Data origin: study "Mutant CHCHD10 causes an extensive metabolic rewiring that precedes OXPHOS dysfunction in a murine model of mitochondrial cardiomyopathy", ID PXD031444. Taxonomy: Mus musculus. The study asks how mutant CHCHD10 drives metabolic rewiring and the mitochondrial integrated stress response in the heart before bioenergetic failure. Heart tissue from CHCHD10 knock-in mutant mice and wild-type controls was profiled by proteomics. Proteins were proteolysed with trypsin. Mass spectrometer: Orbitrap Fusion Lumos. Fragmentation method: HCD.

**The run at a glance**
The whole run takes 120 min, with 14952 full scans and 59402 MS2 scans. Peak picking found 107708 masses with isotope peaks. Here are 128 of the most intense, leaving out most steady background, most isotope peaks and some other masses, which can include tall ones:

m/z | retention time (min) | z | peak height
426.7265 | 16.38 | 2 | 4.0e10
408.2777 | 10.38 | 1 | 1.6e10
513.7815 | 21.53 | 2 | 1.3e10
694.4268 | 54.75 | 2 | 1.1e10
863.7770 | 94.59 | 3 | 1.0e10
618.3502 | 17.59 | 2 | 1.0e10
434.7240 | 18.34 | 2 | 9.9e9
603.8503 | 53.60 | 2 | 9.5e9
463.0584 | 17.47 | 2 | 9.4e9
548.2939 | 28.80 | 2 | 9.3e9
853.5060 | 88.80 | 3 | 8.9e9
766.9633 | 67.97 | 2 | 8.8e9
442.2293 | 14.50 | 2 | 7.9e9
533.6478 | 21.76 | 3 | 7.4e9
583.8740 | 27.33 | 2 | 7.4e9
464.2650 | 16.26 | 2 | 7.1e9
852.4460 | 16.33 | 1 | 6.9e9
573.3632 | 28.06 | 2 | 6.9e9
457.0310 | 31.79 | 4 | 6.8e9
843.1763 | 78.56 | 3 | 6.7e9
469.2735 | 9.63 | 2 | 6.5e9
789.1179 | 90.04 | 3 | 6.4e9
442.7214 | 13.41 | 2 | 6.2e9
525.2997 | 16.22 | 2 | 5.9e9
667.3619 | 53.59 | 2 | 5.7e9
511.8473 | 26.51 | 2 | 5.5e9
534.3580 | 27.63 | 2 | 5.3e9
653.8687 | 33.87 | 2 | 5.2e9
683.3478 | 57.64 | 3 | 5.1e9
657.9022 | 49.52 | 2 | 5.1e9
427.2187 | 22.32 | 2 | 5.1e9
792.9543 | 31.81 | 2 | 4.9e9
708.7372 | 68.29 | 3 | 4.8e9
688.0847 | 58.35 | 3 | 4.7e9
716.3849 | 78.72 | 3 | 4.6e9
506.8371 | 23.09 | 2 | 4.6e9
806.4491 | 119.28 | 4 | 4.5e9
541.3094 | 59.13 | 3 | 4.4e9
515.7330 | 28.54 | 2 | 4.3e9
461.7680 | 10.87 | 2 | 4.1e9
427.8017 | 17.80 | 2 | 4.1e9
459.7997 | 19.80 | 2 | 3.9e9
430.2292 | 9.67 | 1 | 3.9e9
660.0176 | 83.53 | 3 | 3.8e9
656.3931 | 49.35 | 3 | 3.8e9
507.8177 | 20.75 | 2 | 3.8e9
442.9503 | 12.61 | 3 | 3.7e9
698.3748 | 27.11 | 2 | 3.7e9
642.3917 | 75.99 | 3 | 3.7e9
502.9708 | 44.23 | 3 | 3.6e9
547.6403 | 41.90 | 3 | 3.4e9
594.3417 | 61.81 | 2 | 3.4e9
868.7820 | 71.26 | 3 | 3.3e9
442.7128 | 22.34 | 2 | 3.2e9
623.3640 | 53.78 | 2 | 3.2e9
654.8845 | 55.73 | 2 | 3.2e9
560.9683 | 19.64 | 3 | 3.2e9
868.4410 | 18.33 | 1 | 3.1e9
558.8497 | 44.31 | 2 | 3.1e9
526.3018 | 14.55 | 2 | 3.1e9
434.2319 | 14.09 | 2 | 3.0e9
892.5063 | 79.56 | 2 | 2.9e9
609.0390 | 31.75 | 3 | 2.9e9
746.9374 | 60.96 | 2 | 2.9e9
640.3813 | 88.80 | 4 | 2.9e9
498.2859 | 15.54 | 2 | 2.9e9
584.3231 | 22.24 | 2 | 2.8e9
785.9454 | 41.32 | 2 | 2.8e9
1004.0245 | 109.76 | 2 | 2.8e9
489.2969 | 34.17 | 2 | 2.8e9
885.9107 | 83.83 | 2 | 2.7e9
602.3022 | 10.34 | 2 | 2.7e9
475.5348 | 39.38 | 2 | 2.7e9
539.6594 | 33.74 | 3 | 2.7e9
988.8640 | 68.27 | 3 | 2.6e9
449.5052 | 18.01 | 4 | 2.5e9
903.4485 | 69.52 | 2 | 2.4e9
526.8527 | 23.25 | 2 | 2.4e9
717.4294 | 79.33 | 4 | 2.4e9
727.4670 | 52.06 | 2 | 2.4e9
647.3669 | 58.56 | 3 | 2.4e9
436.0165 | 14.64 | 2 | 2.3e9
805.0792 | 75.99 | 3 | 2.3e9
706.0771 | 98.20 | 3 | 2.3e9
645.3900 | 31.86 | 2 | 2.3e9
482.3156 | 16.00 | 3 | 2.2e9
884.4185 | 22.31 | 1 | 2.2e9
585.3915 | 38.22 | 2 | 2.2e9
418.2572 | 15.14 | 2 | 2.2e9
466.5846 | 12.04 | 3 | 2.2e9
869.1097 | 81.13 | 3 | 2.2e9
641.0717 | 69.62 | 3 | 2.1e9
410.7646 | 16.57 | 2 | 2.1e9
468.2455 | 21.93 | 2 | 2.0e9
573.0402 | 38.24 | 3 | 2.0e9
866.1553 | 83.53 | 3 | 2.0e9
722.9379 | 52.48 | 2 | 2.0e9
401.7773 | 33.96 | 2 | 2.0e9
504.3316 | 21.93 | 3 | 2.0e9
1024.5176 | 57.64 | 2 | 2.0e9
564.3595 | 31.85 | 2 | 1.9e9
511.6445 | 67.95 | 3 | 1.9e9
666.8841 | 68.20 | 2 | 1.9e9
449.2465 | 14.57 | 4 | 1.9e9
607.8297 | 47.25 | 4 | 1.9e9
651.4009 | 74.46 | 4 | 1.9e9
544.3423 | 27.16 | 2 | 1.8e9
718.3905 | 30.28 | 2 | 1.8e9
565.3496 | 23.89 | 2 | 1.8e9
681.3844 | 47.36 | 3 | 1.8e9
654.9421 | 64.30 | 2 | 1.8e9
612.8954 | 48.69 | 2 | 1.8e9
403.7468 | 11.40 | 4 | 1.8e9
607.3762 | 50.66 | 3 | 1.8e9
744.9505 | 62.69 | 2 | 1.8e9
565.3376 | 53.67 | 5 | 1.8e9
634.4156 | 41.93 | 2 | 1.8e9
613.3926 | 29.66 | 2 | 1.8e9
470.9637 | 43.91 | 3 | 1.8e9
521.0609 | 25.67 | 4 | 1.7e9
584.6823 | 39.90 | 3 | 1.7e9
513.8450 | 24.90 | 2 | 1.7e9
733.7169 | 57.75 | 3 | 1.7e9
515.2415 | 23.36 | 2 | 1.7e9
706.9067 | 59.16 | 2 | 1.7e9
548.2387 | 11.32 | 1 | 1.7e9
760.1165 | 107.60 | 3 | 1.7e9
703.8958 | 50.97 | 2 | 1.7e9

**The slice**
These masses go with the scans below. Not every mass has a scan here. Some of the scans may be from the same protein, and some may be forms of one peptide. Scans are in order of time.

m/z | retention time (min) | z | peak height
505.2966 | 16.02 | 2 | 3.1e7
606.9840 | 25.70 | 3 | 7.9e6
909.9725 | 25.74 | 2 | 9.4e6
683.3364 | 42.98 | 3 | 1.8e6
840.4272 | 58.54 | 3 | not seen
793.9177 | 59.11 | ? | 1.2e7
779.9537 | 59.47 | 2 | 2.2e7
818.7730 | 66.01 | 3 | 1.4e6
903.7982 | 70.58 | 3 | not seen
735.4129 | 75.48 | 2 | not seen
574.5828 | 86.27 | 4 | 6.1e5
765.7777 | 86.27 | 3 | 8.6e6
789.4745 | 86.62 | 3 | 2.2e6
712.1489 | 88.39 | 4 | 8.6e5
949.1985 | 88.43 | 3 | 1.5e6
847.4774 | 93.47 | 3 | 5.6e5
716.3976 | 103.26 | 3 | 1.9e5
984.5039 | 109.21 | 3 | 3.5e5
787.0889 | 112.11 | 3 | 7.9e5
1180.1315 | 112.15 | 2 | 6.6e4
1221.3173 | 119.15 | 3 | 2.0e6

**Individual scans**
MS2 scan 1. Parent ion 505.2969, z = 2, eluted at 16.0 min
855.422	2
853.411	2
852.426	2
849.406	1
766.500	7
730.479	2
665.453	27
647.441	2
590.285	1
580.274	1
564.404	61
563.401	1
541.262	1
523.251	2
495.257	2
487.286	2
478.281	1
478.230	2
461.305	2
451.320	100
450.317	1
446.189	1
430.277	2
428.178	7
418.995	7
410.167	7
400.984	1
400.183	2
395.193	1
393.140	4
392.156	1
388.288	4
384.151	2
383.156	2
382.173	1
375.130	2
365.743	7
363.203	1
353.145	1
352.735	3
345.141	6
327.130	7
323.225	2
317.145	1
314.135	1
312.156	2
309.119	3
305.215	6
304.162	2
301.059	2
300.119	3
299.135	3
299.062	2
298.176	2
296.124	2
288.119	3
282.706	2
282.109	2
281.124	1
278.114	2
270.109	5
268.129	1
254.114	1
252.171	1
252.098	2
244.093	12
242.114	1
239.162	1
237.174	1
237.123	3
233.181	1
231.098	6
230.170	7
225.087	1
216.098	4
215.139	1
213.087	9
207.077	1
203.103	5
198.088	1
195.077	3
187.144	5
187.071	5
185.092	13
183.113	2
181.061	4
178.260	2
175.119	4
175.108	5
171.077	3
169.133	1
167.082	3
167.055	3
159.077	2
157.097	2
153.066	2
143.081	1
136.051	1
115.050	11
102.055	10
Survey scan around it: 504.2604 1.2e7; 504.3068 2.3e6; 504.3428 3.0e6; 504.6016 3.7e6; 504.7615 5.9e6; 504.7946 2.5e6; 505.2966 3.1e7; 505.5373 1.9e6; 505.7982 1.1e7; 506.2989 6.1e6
Marked peaks: 451.32 is y(1) +K[TMTpro] | 564.40 is y(2) +L | 665.45 is y(3) +T | 766.50 is y(4) +T | 115.05 is b(2) +GG | 244.09 is b(3) +E | 345.14 is b(4) +T | 446.19 is b(5) +T | 647.44 is y(3)-H2O | 327.13 is b(4)-H2O | 428.18 is b(5)-H2O | 541.26 is b(6)-H2O | 216.10 is a(3) | 317.15 is a(4) | 159.08 is int(GE-CO) | 175.11 is int(TT-CO) | 185.09 is int(TT-H2O) | 187.07 is int(GE) | 187.14 is int(TL-CO) | 203.10 is int(TT) | 213.09 is int(ET-H2O) | 215.14 is int(TL) | 231.10 is int(ET) | 270.11 is int(GET-H2O) | 288.12 is int(GET) | 102.06 is immonium E | 305.22 is whole tag
Interpretation: GGETTLK[TMTpro]
Estimated confidence: fairly confident

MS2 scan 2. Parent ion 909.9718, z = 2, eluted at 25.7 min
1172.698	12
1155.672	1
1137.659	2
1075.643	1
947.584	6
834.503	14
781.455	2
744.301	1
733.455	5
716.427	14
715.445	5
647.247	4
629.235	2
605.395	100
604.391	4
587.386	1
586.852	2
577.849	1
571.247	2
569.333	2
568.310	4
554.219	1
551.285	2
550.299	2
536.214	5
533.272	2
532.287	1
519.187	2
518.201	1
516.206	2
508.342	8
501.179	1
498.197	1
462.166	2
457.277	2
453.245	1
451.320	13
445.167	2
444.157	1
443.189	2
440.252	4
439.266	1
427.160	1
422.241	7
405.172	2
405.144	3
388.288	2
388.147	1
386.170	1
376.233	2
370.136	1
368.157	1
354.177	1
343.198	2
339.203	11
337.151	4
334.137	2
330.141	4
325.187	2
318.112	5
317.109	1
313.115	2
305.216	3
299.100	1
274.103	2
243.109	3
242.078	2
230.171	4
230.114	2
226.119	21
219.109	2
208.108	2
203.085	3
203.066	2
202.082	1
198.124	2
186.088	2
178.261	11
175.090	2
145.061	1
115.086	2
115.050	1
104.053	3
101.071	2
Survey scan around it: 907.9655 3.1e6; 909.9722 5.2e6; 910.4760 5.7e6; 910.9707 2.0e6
Marked peaks: 451.32 is y(1) +K[TMTpro] | 508.34 is y(2) +G | 605.40 is y(3) +P | 733.46 is y(4) +Q | 834.50 is y(5) +T | 947.58 is y(6) +L | 1075.64 is y(7) +Q | 1172.70 is y(8) +P | 586.85 is y(8)^2+ | 203.09 is b(2) +MA | 318.11 is b(3) +D | 405.14 is b(4) +S | 462.17 is b(5) +G | 519.19 is b(6) +G | 647.25 is b(7) +Q | 744.30 is b(8) +P | 587.39 is y(3)-H2O | 715.45 is y(4)-H2O | 716.43 is y(4)-NH3 | 1155.67 is y(8)-NH3 | 577.85 is y(8)-H2O^2+ | 444.16 is b(5)-H2O | 501.18 is b(6)-H2O | 629.24 is b(7)-H2O | 175.09 is a(2) | 115.05 is int(GG) | 145.06 is int(SG) | 186.09 is int(GQ) | 198.12 is int(QP-CO) | 202.08 is int(SGG) | 203.07 is int(DS) | 226.12 is int(QP) | 230.11 is int(TQ) | 243.11 is int(GGQ) | 274.10 is int(ADS) | 317.11 is int(DSGG) | 325.19 is int(QLT-H2O) | 330.14 is int(SGGQ) | 339.20 is int(PQL) | 343.20 is int(QLT) | 354.18 is int(QPQ) | 440.25 is int(PQLT) | 568.31 is int(PQLTQ) | 101.07 is immonium Q | 104.05 is immonium M | 305.22 is whole tag
Interpretation: MADSGGQPQLTQPGK[TMTpro]
Estimated confidence: confident

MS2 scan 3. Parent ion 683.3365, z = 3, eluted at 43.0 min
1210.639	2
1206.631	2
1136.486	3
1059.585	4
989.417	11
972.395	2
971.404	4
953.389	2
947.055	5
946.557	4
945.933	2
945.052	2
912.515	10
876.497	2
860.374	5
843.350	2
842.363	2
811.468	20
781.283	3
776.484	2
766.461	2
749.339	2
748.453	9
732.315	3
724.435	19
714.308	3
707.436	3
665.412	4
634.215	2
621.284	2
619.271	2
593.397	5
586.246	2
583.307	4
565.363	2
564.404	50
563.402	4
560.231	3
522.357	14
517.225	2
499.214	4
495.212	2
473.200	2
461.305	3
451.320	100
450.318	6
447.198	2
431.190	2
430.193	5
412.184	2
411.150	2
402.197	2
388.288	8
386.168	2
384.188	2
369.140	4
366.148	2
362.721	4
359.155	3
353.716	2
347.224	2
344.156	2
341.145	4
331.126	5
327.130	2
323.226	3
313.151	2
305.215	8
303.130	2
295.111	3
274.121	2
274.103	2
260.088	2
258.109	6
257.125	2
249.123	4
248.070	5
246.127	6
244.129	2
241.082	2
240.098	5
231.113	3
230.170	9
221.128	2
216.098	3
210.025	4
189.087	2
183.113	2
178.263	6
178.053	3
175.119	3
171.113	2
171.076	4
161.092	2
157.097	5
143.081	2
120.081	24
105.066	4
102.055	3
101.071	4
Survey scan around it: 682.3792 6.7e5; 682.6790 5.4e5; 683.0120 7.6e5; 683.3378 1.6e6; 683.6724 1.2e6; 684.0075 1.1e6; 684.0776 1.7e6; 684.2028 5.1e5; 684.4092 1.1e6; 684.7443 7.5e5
Marked peaks: 451.32 is y(1) +K[TMTpro] | 564.40 is y(2) +L | 724.44 is y(3) +C[Carbamidomethyl] | 362.72 is y(3)^2+ | 811.47 is y(4) +S | 912.52 is y(5) +T | 1059.59 is y(6) +F | 157.10 is b(2) +VG | 244.13 is b(3) +S | 359.16 is b(4) +D | 430.19 is b(5) +A | 517.23 is b(6) +S | 732.32 is b(8) +SQ | 860.37 is b(9) +Q | 989.42 is b(10) +E | 1136.49 is b(11) +F | 341.15 is b(4)-H2O | 412.18 is b(5)-H2O | 499.21 is b(6)-H2O | 586.25 is b(7)-H2O | 714.31 is b(8)-H2O | 842.36 is b(9)-H2O | 843.35 is b(9)-NH3 | 971.40 is b(10)-H2O | 972.40 is b(10)-NH3 | 402.20 is a(5) | 161.09 is int(TS-CO) | 171.08 is int(TS-H2O) | 189.09 is int(TS) | 216.10 is int(SQ) | 221.13 is int(FT-CO) | 231.11 is int(FT-H2O) | 240.10 is int(QE-H2O) | 246.13 is int(C[Carbamidomethyl]L-CO) | 248.07 is int(SC[Carbamidomethyl]) | 249.12 is int(FT) | 257.13 is int(QQ) | 258.11 is int(QE) | 260.09 is int(GSD) | 274.10 is int(SDA) | 274.12 is int(C[Carbamidomethyl]L) | 303.13 is int(SSQ) | 331.13 is int(GSDA) | 344.16 is int(SQQ) | 386.17 is int(QQE) | 431.19 is int(SSQQ) | 473.20 is int(SQQE) | 101.07 is immonium Q | 102.06 is immonium E | 120.08 is immonium F | 305.22 is whole tag
Interpretation: VGSDASSQQEFTSC[Carbamidomethyl]LK[TMTpro]
Estimated confidence: confident

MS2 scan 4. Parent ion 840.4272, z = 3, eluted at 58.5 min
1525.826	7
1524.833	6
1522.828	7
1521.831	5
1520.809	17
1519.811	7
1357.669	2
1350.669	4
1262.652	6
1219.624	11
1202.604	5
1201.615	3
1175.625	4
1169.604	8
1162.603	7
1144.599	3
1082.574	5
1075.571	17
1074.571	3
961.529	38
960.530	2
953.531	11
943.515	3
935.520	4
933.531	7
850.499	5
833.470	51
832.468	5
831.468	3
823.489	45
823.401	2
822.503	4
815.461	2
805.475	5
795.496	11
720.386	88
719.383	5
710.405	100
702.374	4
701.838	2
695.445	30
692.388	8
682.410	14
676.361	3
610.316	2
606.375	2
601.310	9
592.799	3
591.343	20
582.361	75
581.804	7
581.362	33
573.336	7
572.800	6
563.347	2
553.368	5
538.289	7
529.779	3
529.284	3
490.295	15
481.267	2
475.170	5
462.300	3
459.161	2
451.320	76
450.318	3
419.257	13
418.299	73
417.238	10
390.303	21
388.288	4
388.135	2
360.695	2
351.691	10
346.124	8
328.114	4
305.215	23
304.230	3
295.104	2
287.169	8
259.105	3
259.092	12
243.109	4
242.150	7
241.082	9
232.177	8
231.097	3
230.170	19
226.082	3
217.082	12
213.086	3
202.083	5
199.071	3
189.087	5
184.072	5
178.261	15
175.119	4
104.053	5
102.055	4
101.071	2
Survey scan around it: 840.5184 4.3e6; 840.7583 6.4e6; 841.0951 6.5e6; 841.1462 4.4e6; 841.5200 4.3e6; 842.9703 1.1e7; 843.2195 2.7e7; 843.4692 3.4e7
Marked peaks: 451.32 is y(1) +K[TMTpro] | 582.36 is y(2) +M | 695.45 is y(3) +L | 953.53 is y(5) +EE | 1082.57 is y(6) +E | 1169.60 is y(7) +S | 1357.67 is y(9) +GM | 419.26 is b(1) +[TMTpro]-N | 490.30 is b(2) +A | 591.34 is b(3) +T | 720.39 is b(4) +E | 833.47 is b(5) +L | 961.53 is b(6) +Q | 1075.57 is b(7) +N | 1162.60 is b(8) +S | 1219.62 is b(9) +G | 1350.67 is b(10) +M | 935.52 is y(5)-H2O | 573.34 is b(3)-H2O | 702.37 is b(4)-H2O | 815.46 is b(5)-H2O | 943.52 is b(6)-H2O | 1144.60 is b(8)-H2O | 1201.62 is b(9)-H2O | 1202.60 is b(9)-NH3 | 462.30 is a(2) | 563.35 is a(3) | 692.39 is a(4) | 805.48 is a(5) | 933.53 is a(6) | 184.07 is int(NS-H2O) | 189.09 is int(SE-CO) | 199.07 is int(SE-H2O) | 202.08 is int(NS) | 213.09 is int(TE-H2O) | 217.08 is int(SE) | 231.10 is int(TE) | 241.08 is int(EE-H2O) | 242.15 is int(LQ) | 243.11 is int(QN) | 259.09 is int(EE) | 259.11 is int(NSG) | 328.11 is int(SEE-H2O) | 346.12 is int(SEE) | 388.14 is int(EEE) | 475.17 is int(SEEE) | 101.07 is immonium Q | 102.06 is immonium E | 104.05 is immonium M | 305.22 is whole tag
Interpretation: [TMTpro]-NATELQNSGMSEEELMK[TMTpro]
Estimated confidence: confident

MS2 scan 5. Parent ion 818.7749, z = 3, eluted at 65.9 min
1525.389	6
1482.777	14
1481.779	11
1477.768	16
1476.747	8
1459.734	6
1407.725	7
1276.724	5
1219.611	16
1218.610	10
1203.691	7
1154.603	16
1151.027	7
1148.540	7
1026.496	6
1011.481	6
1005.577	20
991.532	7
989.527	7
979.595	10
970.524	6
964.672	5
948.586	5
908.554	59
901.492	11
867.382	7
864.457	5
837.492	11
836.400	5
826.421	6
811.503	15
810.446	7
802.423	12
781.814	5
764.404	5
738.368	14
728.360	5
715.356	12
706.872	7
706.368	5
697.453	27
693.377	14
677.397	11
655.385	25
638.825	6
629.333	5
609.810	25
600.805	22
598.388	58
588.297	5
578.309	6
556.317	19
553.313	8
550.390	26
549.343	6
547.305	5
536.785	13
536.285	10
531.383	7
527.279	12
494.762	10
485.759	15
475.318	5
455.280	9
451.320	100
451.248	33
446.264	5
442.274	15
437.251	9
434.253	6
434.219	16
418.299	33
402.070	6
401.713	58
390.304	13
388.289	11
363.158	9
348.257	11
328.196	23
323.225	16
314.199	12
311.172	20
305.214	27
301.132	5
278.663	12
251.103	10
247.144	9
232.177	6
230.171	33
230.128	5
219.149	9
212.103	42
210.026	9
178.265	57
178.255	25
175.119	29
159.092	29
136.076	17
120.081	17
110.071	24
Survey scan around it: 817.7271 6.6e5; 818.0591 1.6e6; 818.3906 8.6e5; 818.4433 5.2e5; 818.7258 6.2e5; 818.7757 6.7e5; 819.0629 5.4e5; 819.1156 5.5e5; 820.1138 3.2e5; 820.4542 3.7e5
Marked peaks: 451.32 is y(1) +K[TMTpro] | 598.39 is y(2) +F | 697.45 is y(3) +V | 811.50 is y(4) +N | 908.55 is y(5) +P | 979.60 is y(6) +A | 442.27 is b(1) +[TMTpro]-H | 556.32 is b(2) +N | 278.66 is b(2)^2+ | 655.39 is b(3) +V | 328.20 is b(3)^2+ | 802.42 is b(4) +M[Oxidation] | 401.71 is b(4)^2+ | 901.49 is b(5) +V | 451.25 is b(5)^2+ | 494.76 is b(6)^2+ +S | 1218.61 is b(8) +TE | 609.81 is b(8)^2+ | 738.37 is b(10)^2+ +WA | 446.26 is y(5)-NH3^2+ | 837.49 is b(5)-CH4SO | 485.76 is b(6)-H2O^2+ | 536.29 is b(7)-H2O^2+ | 600.81 is b(8)-H2O^2+ | 1482.78 is b(11)-CH4SO | 212.10 is int(PN) | 219.15 is int(VF-CO) | 247.14 is int(VF) | 311.17 is int(PNV) | 110.07 is immonium H | 120.08 is immonium F | 159.09 is immonium W | 305.21 is whole tag | 536.79 is b(7)-H2O^2+ iso1
Interpretation: [TMTpro]-HNVM[Oxidation]VSTEWAAPNVFK[TMTpro]
Estimated confidence: confident

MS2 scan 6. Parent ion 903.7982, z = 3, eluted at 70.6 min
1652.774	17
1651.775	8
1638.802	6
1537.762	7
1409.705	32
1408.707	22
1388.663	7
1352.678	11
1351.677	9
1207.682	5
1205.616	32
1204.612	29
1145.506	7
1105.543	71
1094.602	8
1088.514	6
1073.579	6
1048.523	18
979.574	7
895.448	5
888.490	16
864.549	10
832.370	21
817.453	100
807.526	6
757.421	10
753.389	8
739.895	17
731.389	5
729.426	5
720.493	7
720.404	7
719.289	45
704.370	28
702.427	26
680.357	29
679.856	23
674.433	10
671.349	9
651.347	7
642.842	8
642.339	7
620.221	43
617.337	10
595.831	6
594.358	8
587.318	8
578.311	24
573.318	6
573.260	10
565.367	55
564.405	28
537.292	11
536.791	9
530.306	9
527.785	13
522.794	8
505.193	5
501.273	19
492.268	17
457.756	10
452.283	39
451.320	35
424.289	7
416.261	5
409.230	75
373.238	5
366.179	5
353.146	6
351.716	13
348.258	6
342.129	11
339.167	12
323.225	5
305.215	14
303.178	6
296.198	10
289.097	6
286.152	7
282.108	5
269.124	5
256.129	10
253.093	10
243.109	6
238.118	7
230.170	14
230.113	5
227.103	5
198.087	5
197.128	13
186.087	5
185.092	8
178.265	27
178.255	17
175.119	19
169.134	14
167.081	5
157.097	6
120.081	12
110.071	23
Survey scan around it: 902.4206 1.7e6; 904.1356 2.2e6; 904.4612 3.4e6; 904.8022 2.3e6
Marked peaks: 175.12 is y(1) +R | 303.18 is y(2) +Q | 416.26 is y(3) +I | 530.31 is y(4) +N | 617.34 is y(5) +S | 704.37 is y(6) +S | 888.49 is y(8) +AL | 1048.52 is y(9) +C[Carbamidomethyl] | 1105.54 is y(10) +G | 1204.61 is y(11) +V | 1351.68 is y(12) +F | 1408.71 is y(13) +G | 452.28 is b(1) +[TMTpro]-F | 565.37 is b(2) +L | 702.43 is b(3) +H | 351.72 is b(3)^2+ | 817.45 is b(4) +D | 409.23 is b(4)^2+ | 457.76 is b(5)^2+ +P | 501.27 is b(6)^2+ +S | 536.79 is b(7)^2+ +A | 587.32 is b(8)^2+ +T | 651.35 is b(9)^2+ +Q | 679.86 is b(10)^2+ +G | 753.39 is b(11)^2+ +F | 286.15 is y(2)-NH3 | 1088.51 is y(10)-NH3 | 492.27 is b(6)-H2O^2+ | 527.79 is b(7)-H2O^2+ | 578.31 is b(8)-H2O^2+ | 642.34 is b(9)-H2O^2+ | 424.29 is a(1) | 674.43 is a(3) | 157.10 is int(VG) | 167.08 is int(PS-H2O) | 185.09 is int(PS) | 186.09 is int(QG) | 230.11 is int(TQ) | 238.12 is int(PSA-H2O) | 253.09 is int(HD) | 256.13 is int(PSA) | 289.10 is int(GC[Carbamidomethyl]A) | 366.18 is int(LHD) | 110.07 is immonium H | 120.08 is immonium F | 305.22 is whole tag | 537.29 is b(7)^2+ iso1 | 642.84 is b(9)-H2O^2+ iso1 | 680.36 is b(10)^2+ iso1 | 1205.62 is y(11) iso1 | 1352.68 is y(12) iso1 | 1409.71 is y(13) iso1
Interpretation: [TMTpro]-FLHDPSATQGFVGC[Carbamidomethyl]ALSSNIQR
Estimated confidence: fairly confident
Other possibilities: [TMTpro]-FLHDPSATQGFVGC[Carbamidomethyl]LASSNIQR (doubtful)
Two adjacent residues could be the other way round.

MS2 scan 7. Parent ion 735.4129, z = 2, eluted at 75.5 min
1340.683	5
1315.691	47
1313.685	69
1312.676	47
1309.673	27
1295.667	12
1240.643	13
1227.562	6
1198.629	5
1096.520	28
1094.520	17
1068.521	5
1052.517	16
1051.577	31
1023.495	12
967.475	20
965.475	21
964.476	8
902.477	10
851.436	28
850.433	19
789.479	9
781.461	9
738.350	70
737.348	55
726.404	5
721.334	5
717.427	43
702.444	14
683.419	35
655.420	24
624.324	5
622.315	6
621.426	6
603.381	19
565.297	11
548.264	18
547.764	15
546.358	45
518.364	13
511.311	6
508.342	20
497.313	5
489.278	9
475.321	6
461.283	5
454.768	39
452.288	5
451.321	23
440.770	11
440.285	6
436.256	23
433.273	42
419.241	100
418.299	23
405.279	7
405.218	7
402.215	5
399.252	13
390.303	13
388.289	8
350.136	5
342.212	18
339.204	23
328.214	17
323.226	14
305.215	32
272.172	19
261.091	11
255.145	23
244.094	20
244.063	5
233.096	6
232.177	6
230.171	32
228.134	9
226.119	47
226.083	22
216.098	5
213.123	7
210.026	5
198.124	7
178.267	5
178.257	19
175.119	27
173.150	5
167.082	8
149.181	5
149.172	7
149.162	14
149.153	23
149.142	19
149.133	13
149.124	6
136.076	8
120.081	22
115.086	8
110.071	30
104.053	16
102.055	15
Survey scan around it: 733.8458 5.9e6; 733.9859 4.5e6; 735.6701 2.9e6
Marked peaks: 175.12 is y(1) +R | 272.17 is y(2) +P | 419.24 is y(3) +F | 1052.52 is y(9) | 418.30 is b(1) +[TMTpro]-L | 475.32 is b(2) +G | 603.38 is b(3) +Q | 702.44 is b(4) +V | 789.48 is b(5) +S | 1051.58 is b(7) +FD | 255.15 is y(2)-NH3 | 402.22 is y(3)-NH3 | 390.30 is a(1) | 726.40 is parent-H2O^2+ | 120.08 is immonium F | 305.22 is whole tag
Interpretation: [TMTpro]-LGQVSFDFPR
Estimated confidence: fairly confident

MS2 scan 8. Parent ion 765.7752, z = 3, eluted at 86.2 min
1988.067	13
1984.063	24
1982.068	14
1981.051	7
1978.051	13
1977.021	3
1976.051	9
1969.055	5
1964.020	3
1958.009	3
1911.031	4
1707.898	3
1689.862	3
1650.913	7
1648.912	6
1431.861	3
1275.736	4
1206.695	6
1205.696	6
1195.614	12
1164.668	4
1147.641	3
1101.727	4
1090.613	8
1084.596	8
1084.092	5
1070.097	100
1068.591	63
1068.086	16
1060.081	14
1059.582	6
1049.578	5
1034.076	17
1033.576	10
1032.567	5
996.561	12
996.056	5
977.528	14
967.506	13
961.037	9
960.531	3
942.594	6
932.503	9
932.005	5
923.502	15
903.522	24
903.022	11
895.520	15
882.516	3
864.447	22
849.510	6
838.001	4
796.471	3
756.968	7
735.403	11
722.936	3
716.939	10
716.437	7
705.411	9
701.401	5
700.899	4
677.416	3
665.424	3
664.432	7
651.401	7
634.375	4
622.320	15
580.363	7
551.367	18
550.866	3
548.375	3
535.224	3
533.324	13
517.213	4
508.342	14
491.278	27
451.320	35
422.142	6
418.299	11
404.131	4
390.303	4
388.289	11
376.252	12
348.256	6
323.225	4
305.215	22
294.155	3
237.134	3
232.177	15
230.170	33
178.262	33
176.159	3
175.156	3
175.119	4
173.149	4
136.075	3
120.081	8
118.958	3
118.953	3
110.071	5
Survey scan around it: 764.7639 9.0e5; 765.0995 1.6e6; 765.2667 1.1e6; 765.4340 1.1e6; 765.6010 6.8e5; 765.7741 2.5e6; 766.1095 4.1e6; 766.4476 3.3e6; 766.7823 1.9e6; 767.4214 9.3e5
Marked peaks: 451.32 is y(1) +K[TMTpro] | 580.36 is y(2) +E | 651.40 is y(3) +A | 895.52 is y(5) +PF | 1205.70 is y(8) +GPR | 1431.86 is y(10) +LL | 716.44 is y(10)^2+ | 903.02 is y(13)^2+ +MIE | 960.53 is y(14)^2+ +D | 376.25 is b(1) +[TMTpro]-A | 491.28 is b(2) +D | 622.32 is b(3) +M | 735.40 is b(4) +I | 864.45 is b(5) +E | 977.53 is b(6) +L | 1090.61 is b(7) +L | 1147.64 is b(8) +G | 700.90 is b(10)^2+ +PR | 634.38 is y(3)-NH3 | 348.26 is a(1) | 120.08 is immonium F | 305.22 is whole tag | 701.40 is b(10)^2+ iso1 | 716.94 is y(10)^2+ iso1 | 1206.70 is y(8) iso1
Interpretation: [TMTpro]-ADMIELLGPRPFAEK[TMTpro]
Estimated confidence: confident

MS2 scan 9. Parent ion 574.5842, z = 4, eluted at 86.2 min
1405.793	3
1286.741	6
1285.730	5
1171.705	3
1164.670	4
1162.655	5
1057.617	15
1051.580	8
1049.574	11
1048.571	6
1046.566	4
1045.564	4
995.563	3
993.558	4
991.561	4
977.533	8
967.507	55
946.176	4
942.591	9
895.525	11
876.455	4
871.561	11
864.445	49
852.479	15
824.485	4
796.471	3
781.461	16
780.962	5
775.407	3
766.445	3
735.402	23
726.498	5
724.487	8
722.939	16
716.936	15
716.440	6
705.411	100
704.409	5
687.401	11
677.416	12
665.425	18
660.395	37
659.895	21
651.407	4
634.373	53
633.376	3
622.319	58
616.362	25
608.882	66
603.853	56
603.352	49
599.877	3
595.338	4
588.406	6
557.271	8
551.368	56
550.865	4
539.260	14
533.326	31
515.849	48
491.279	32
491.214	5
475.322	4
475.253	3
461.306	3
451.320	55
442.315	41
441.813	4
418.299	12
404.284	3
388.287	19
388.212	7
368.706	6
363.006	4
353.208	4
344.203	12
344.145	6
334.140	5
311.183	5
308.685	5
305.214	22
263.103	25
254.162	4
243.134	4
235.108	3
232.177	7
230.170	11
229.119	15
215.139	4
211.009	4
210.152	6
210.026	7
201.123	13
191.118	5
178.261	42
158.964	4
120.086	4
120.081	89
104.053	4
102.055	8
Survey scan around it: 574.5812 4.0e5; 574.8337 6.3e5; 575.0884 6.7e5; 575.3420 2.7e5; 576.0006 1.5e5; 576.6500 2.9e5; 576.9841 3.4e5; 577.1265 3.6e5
The same neutral mass as scan 8, in a different charge state and at about the same time. The peaks in common include that scan's b(3), b(4), b(5), b(6), y(1), y(3), y(5) and y(10)^2+.
Marked peaks: 451.32 is y(1) +K[TMTpro] | 651.41 is y(3) +AE | 895.53 is y(5) +PF | 603.35 is y(8)^2+ +GPR | 659.90 is y(9)^2+ +L | 716.44 is y(10)^2+ +L | 780.96 is y(11)^2+ +E | 491.28 is b(2) +[TMTpro]-AD | 622.32 is b(3) +M | 735.40 is b(4) +I | 864.45 is b(5) +E | 977.53 is b(6) +L | 634.37 is y(3)-NH3 | 311.18 is int(GPR) | 102.06 is immonium E | 104.05 is immonium M | 120.08 is immonium F | 305.21 is whole tag | 603.85 is y(8)^2+ iso1
Interpretation: [TMTpro]-ADMIELLGPRPFAEK[TMTpro]
Estimated confidence: confident

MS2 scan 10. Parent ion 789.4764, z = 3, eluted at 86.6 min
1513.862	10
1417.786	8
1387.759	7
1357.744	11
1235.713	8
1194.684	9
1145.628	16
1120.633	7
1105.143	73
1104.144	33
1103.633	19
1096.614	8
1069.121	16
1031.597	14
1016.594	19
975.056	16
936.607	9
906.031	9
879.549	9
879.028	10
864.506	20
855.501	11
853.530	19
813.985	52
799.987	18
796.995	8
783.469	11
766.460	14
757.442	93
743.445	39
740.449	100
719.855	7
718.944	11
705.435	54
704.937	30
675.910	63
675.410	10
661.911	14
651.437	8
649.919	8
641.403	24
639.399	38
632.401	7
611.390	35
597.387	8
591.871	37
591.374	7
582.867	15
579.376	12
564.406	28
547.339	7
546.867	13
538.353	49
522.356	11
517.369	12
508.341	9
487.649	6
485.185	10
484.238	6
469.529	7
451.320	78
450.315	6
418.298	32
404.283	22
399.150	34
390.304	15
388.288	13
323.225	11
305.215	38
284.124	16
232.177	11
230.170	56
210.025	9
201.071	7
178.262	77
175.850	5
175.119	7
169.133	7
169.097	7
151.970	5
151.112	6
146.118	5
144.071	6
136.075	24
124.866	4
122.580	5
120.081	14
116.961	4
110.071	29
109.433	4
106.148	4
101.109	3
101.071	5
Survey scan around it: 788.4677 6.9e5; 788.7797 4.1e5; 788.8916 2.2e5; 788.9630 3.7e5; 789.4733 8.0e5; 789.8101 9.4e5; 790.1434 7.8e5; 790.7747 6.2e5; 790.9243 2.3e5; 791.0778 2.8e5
Marked peaks: 451.32 is y(1) +K[TMTpro] | 538.35 is y(2) +S | 639.40 is y(3) +T | 740.45 is y(4) +T | 853.53 is y(5) +I | 1016.59 is y(6) +Y | 1145.63 is y(7) +E | 1387.76 is y(9) +LE | 975.06 is y(11)^2+ +EK[TMTpro] | 418.30 is b(1) +[TMTpro]-I | 547.34 is b(2) +E | 546.87 is b(4)^2+ +K[TMTpro]L | 611.39 is b(5)^2+ +E | 675.91 is b(6)^2+ +E | 1513.86 is b(7) +Y | 757.44 is b(7)^2+ | 813.99 is b(8)^2+ +I | 864.51 is b(9)^2+ +T | 855.50 is b(9)-H2O^2+ | 906.03 is b(10)-H2O^2+ | 390.30 is a(1) | 783.47 is parent-H2O^3+ | 136.08 is immonium Y | 305.22 is whole tag
Interpretation: [TMTpro]-IEK[TMTpro]LEEYITTSK[TMTpro]
Estimated confidence: confident

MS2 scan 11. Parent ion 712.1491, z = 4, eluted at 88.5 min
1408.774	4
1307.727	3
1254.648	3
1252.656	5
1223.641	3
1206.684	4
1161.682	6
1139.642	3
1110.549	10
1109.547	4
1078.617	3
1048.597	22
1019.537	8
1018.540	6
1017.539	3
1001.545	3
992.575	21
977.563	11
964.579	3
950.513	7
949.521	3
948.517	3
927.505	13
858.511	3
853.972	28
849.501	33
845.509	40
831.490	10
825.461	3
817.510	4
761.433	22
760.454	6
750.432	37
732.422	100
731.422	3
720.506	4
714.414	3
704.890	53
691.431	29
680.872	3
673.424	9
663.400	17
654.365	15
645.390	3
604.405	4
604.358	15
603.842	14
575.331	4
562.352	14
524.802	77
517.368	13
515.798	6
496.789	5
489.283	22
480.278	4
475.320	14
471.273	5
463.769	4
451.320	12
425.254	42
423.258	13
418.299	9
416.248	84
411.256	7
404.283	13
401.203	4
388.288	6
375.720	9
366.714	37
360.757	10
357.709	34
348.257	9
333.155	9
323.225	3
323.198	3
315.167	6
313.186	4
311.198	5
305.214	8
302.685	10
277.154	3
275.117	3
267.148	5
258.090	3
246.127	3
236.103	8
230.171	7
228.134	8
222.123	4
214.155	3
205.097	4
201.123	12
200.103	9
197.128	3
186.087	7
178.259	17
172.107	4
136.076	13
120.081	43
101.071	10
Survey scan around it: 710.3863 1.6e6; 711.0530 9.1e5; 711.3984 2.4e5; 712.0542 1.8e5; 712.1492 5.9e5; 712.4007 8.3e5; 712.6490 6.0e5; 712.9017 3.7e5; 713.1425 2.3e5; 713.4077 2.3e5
Marked peaks: 451.32 is y(1) +K[TMTpro] | 720.51 is y(3) +LR | 360.76 is y(3)^2+ | 1078.62 is y(6) +QDD | 575.33 is y(7)^2+ +A | 1206.68 is y(8) +G | 603.84 is y(8)^2+ | 1307.73 is y(9) +T | 654.37 is y(9)^2+ | 1408.77 is y(10) +T | 704.89 is y(10)^2+ | 761.43 is y(11)^2+ +I | 825.46 is y(12)^2+ +Q | 853.97 is y(13)^2+ +G | 927.51 is y(14)^2+ +F | 404.28 is b(1) +[TMTpro]-V | 475.32 is b(2) +A | 604.36 is b(3) +E | 732.42 is b(4) +Q | 845.51 is b(5) +L | 992.58 is b(6) +F | 1139.64 is b(7) +F | 714.41 is b(4)-H2O | 817.51 is a(5) | 964.58 is a(6) | 333.16 is int(FGQ) | 101.07 is immonium Q | 120.08 is immonium F | 305.21 is whole tag
Interpretation: [TMTpro]-VAEQLFFGQITTGAQDDLRK[TMTpro]
Estimated confidence: confident

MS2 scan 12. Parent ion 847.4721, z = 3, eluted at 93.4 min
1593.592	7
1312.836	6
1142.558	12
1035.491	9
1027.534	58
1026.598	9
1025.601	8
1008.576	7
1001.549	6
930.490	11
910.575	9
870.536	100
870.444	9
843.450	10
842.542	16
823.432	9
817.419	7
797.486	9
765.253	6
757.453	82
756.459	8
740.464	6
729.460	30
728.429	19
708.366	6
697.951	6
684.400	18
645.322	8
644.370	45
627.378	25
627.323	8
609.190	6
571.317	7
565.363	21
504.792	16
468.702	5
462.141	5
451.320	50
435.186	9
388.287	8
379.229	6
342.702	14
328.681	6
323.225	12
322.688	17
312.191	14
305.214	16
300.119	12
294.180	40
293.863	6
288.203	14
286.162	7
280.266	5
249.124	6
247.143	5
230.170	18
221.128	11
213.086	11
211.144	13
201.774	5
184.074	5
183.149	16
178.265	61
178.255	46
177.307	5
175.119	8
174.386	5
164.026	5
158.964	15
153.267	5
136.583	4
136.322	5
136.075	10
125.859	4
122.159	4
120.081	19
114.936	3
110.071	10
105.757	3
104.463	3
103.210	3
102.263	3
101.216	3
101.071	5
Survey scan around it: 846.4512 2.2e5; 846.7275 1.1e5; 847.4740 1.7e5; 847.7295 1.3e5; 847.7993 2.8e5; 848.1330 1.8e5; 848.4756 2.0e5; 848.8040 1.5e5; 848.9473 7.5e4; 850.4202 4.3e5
Marked peaks: 175.12 is y(1) +R | 288.20 is y(2) +I | 627.38 is y(5) +PLE | 740.46 is y(6) +I | 910.58 is y(8) +GL | 1025.60 is y(9) +D | 571.32 is b(2) +[TMTpro]-HE | 286.16 is b(2)^2+ | 684.40 is b(3) +I | 342.70 is b(3)^2+ | 797.49 is b(4) +I | 1026.60 is b(6) +QT | 1008.58 is b(6)-H2O | 504.79 is b(6)-H2O^2+ | 101.07 is immonium Q | 110.07 is immonium H | 305.21 is whole tag
Interpretation: [TMTpro]-HEIIQTLQM[Oxidation]TDGLIPLEIR
Estimated confidence: fairly confident

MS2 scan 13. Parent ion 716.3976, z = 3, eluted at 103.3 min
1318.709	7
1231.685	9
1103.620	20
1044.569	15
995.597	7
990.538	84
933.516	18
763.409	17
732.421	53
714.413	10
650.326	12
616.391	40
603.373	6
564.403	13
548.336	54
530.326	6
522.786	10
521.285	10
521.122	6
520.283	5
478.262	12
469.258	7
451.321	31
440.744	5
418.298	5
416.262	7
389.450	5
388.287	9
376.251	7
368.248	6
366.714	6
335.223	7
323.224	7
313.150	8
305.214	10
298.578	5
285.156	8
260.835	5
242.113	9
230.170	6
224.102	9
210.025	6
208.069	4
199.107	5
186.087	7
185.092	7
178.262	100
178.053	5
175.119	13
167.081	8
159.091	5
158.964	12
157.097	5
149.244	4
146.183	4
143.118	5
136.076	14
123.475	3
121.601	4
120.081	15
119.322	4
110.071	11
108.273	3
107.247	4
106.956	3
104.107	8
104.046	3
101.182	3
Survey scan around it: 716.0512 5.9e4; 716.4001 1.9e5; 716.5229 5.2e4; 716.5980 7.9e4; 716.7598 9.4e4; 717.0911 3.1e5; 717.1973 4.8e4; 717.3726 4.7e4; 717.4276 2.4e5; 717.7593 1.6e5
Marked peaks: 175.12 is y(1) +R | 521.29 is y(4) +QFA | 650.33 is y(5) +E | 763.41 is y(6) +L | 933.52 is y(8) +GL | 990.54 is y(9) +G | 1103.62 is y(10) +I | 1231.69 is y(12) +GA | 1318.71 is y(13) +S | 376.25 is b(1) +[TMTpro]-A | 548.34 is b(3) +AT | 732.42 is b(5) +PS | 1044.57 is b(9) | 530.33 is b(3)-H2O | 714.41 is b(5)-H2O | 157.10 is int(PS-CO) | 167.08 is int(PS-H2O) | 185.09 is int(PS) | 199.11 is int(TP) | 224.10 is int(PSG-H2O) | 242.11 is int(PSG) | 313.15 is int(PSGA) | 120.08 is immonium F | 305.21 is whole tag
Interpretation: [TMTpro]-AATPSPSGAIGGLLEQFAR
Estimated confidence: confident

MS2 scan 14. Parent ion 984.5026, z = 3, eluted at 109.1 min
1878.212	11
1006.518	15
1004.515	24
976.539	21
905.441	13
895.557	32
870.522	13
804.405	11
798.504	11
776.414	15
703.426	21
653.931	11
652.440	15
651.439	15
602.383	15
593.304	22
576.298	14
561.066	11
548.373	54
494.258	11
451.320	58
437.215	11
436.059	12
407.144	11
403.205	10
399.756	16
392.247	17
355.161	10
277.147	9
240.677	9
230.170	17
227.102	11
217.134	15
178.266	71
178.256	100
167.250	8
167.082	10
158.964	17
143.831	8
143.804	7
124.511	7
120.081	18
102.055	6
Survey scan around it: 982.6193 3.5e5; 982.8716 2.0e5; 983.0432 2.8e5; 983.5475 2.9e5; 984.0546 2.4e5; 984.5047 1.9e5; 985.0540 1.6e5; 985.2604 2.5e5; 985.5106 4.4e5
Marked peaks: 451.32 is y(1) +K[TMTpro] | 651.44 is y(3) +SL | 798.50 is y(4) +F | 399.76 is y(4)^2+ | 895.56 is y(5) +P | 593.30 is b(2) +[TMTpro]-C[Carbamidomethyl]Q | 804.41 is b(4) +PN | 1004.52 is b(6) +SI | 102.06 is immonium E | 120.08 is immonium F
Interpretation: [TMTpro]-C[Carbamidomethyl]QPNSIFGESMIEMGAPFSLK[TMTpro]
Estimated confidence: fairly confident

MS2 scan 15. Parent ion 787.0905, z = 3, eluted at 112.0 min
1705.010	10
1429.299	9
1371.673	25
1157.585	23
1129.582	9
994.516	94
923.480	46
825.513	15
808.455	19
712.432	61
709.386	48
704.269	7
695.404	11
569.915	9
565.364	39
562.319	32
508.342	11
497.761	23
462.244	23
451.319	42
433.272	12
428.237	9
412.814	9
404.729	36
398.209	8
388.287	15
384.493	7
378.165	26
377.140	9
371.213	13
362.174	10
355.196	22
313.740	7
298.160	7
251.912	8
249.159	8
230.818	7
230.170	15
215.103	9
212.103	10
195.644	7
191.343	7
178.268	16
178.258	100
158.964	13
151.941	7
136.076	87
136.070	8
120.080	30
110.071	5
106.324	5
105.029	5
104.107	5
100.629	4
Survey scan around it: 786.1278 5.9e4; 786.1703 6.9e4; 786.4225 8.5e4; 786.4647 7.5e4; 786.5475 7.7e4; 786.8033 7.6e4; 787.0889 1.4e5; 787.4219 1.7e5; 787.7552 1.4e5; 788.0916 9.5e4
Marked peaks: 451.32 is y(1) +K[TMTpro] | 565.36 is y(2) +N | 712.43 is y(3) +F | 825.51 is y(4) +I | 433.27 is b(1) +[TMTpro]-Q | 562.32 is b(2) +E | 709.39 is b(3) +F | 808.46 is b(4) +V | 923.48 is b(5) +D | 994.52 is b(6) +A | 1157.59 is b(7) +Y | 1371.67 is b(9) +VD | 695.40 is y(3)-NH3 | 1129.58 is a(7) | 215.10 is int(VD) | 362.17 is int(FVD) | 378.17 is int(YVD) | 120.08 is immonium F | 136.08 is immonium Y
Interpretation: [TMTpro]-QEFVDAYVDYIFNK[TMTpro]
Estimated confidence: confident

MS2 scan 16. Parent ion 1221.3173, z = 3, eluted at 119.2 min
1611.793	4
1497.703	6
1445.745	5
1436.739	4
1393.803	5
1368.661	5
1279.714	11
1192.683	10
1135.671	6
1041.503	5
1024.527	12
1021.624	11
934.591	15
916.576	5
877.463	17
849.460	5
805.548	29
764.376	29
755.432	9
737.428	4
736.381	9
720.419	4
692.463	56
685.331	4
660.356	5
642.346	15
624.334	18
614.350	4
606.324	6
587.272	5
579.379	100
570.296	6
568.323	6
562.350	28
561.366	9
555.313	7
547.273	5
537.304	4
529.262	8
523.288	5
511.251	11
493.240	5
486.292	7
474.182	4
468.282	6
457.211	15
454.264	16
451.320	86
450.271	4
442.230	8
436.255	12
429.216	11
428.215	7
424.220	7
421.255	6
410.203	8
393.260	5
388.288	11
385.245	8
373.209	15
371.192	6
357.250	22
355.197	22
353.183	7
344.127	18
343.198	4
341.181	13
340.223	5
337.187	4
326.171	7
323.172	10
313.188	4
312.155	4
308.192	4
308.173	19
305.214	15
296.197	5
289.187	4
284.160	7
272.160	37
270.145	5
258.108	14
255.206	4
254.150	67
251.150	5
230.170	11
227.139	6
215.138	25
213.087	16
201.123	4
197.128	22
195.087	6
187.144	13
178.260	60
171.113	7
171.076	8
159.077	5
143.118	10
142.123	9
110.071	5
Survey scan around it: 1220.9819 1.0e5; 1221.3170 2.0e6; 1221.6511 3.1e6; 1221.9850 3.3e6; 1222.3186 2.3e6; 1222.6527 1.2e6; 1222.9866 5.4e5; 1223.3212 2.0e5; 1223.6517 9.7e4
Marked peaks: 451.32 is y(1) +K[TMTpro] | 579.38 is y(2) +Q | 692.46 is y(3) +I | 805.55 is y(4) +L | 934.59 is y(5) +E | 1021.62 is y(6) +S | 1135.67 is y(7) +N | 1192.68 is y(8) +G | 1279.71 is y(9) +S | 215.14 is b(2) +LT | 272.16 is b(3) +G | 385.25 is b(4) +L | 486.29 is b(5) +T | 660.36 is b(7) +SS | 561.37 is y(2)-H2O | 562.35 is y(2)-NH3 | 916.58 is y(5)-H2O | 1436.74 is y(23)-NH3^2+ | 197.13 is b(2)-H2O | 254.15 is b(3)-H2O | 468.28 is b(5)-H2O | 555.31 is b(6)-H2O | 642.35 is b(7)-H2O | 755.43 is b(8)-H2O | 187.14 is a(2) | 357.25 is a(4) | 143.12 is int(GL-CO) | 159.08 is int(TG) | 171.11 is int(GL) | 195.09 is int(GH) | 201.12 is int(SI) | 213.09 is int(PD) | 251.15 is int(HL) | 258.11 is int(QE) | 308.17 is int(LGH) | 326.17 is int(IPD) | 344.13 is int(PDM) | 373.21 is int(TGLT) | 421.26 is int(ILGH) | 457.21 is int(IPDM) | 474.18 is int(SQEE) | 570.30 is int(PDMIL) | 110.07 is immonium H | 305.21 is whole tag
Interpretation: LTGLTSSIPDMILGHLFSQEELSGNSELIQK[TMTpro]
Estimated confidence: fairly confident

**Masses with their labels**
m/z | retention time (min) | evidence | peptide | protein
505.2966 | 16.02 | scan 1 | GGETTLK[TMTpro] | Ndrg2
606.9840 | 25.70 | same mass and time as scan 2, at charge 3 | MADSGGQPQLTQPGK[TMTpro] | Ndrg2
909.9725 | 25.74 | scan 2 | MADSGGQPQLTQPGK[TMTpro] | Ndrg2
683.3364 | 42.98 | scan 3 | VGSDASSQQEFTSC[Carbamidomethyl]LK[TMTpro] | Pex19
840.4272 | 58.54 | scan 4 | [TMTpro]-NATELQNSGMSEEELMK[TMTpro] | Pex19
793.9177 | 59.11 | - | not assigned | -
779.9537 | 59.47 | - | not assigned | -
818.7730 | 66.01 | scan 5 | [TMTpro]-HNVM[Oxidation]VSTEWAAPNVFK[TMTpro] | Selenbp1 (or a close relative)
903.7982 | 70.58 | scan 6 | [TMTpro]-FLHDPSATQGFVGC[Carbamidomethyl]ALSSNIQR | Selenbp1 (or a close relative)
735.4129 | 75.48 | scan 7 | [TMTpro]-LGQVSFDFPR | Afg3l1
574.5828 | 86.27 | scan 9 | [TMTpro]-ADMIELLGPRPFAEK[TMTpro] | Afg3l1
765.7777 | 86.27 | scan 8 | [TMTpro]-ADMIELLGPRPFAEK[TMTpro] | Afg3l1
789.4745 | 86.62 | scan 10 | [TMTpro]-IEK[TMTpro]LEEYITTSK[TMTpro] | Smc1a
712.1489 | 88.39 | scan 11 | [TMTpro]-VAEQLFFGQITTGAQDDLRK[TMTpro] | Afg3l1
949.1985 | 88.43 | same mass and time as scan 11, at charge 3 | [TMTpro]-VAEQLFFGQITTGAQDDLRK[TMTpro] | Afg3l1
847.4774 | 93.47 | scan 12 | [TMTpro]-HEIIQTLQM[Oxidation]TDGLIPLEIR | Selenbp1 (or a close relative)
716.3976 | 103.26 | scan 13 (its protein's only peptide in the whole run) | [TMTpro]-AATPSPSGAIGGLLEQFAR | Mtmr14 (rests on one peptide)
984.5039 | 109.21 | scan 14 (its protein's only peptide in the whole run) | [TMTpro]-C[Carbamidomethyl]QPNSIFGESMIEMGAPFSLK[TMTpro] | Ptgs1 (rests on one peptide)
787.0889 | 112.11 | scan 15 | [TMTpro]-QEFVDAYVDYIFNK[TMTpro] | Herc4
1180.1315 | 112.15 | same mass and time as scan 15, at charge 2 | [TMTpro]-QEFVDAYVDYIFNK[TMTpro] | Herc4
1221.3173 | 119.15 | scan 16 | LTGLTSSIPDMILGHLFSQEELSGNSELIQK[TMTpro] | Ndrg2

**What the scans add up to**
- Scans 1, 2 and 16: 3 peptides of Protein NDRG2 (Ndrg2, Q9QYG0). These scans cover residues 186-216, 248-254 and 288-302 of its 371 residues.
- Scans 3 and 4: 2 peptides of Peroxisomal biogenesis factor 19 (Pex19, Q8VCI5). These scans cover residues 115-130 and 139-155 of its 299 residues.
- Scans 5, 6 and 12: 3 peptides of Methanethiol oxidase (Selenbp1, P17563). These scans cover residues 196-211 and 236-276 of its 472 residues. Each could also come from a close relative.
- Scans 7, 8, 9 and 11: 3 peptides of Mitochondrial inner membrane m-AAA protease component AFG3L1 (Afg3l1, Q920A7). These scans cover residues 625-644, 662-671 and 731-745 of its 789 residues.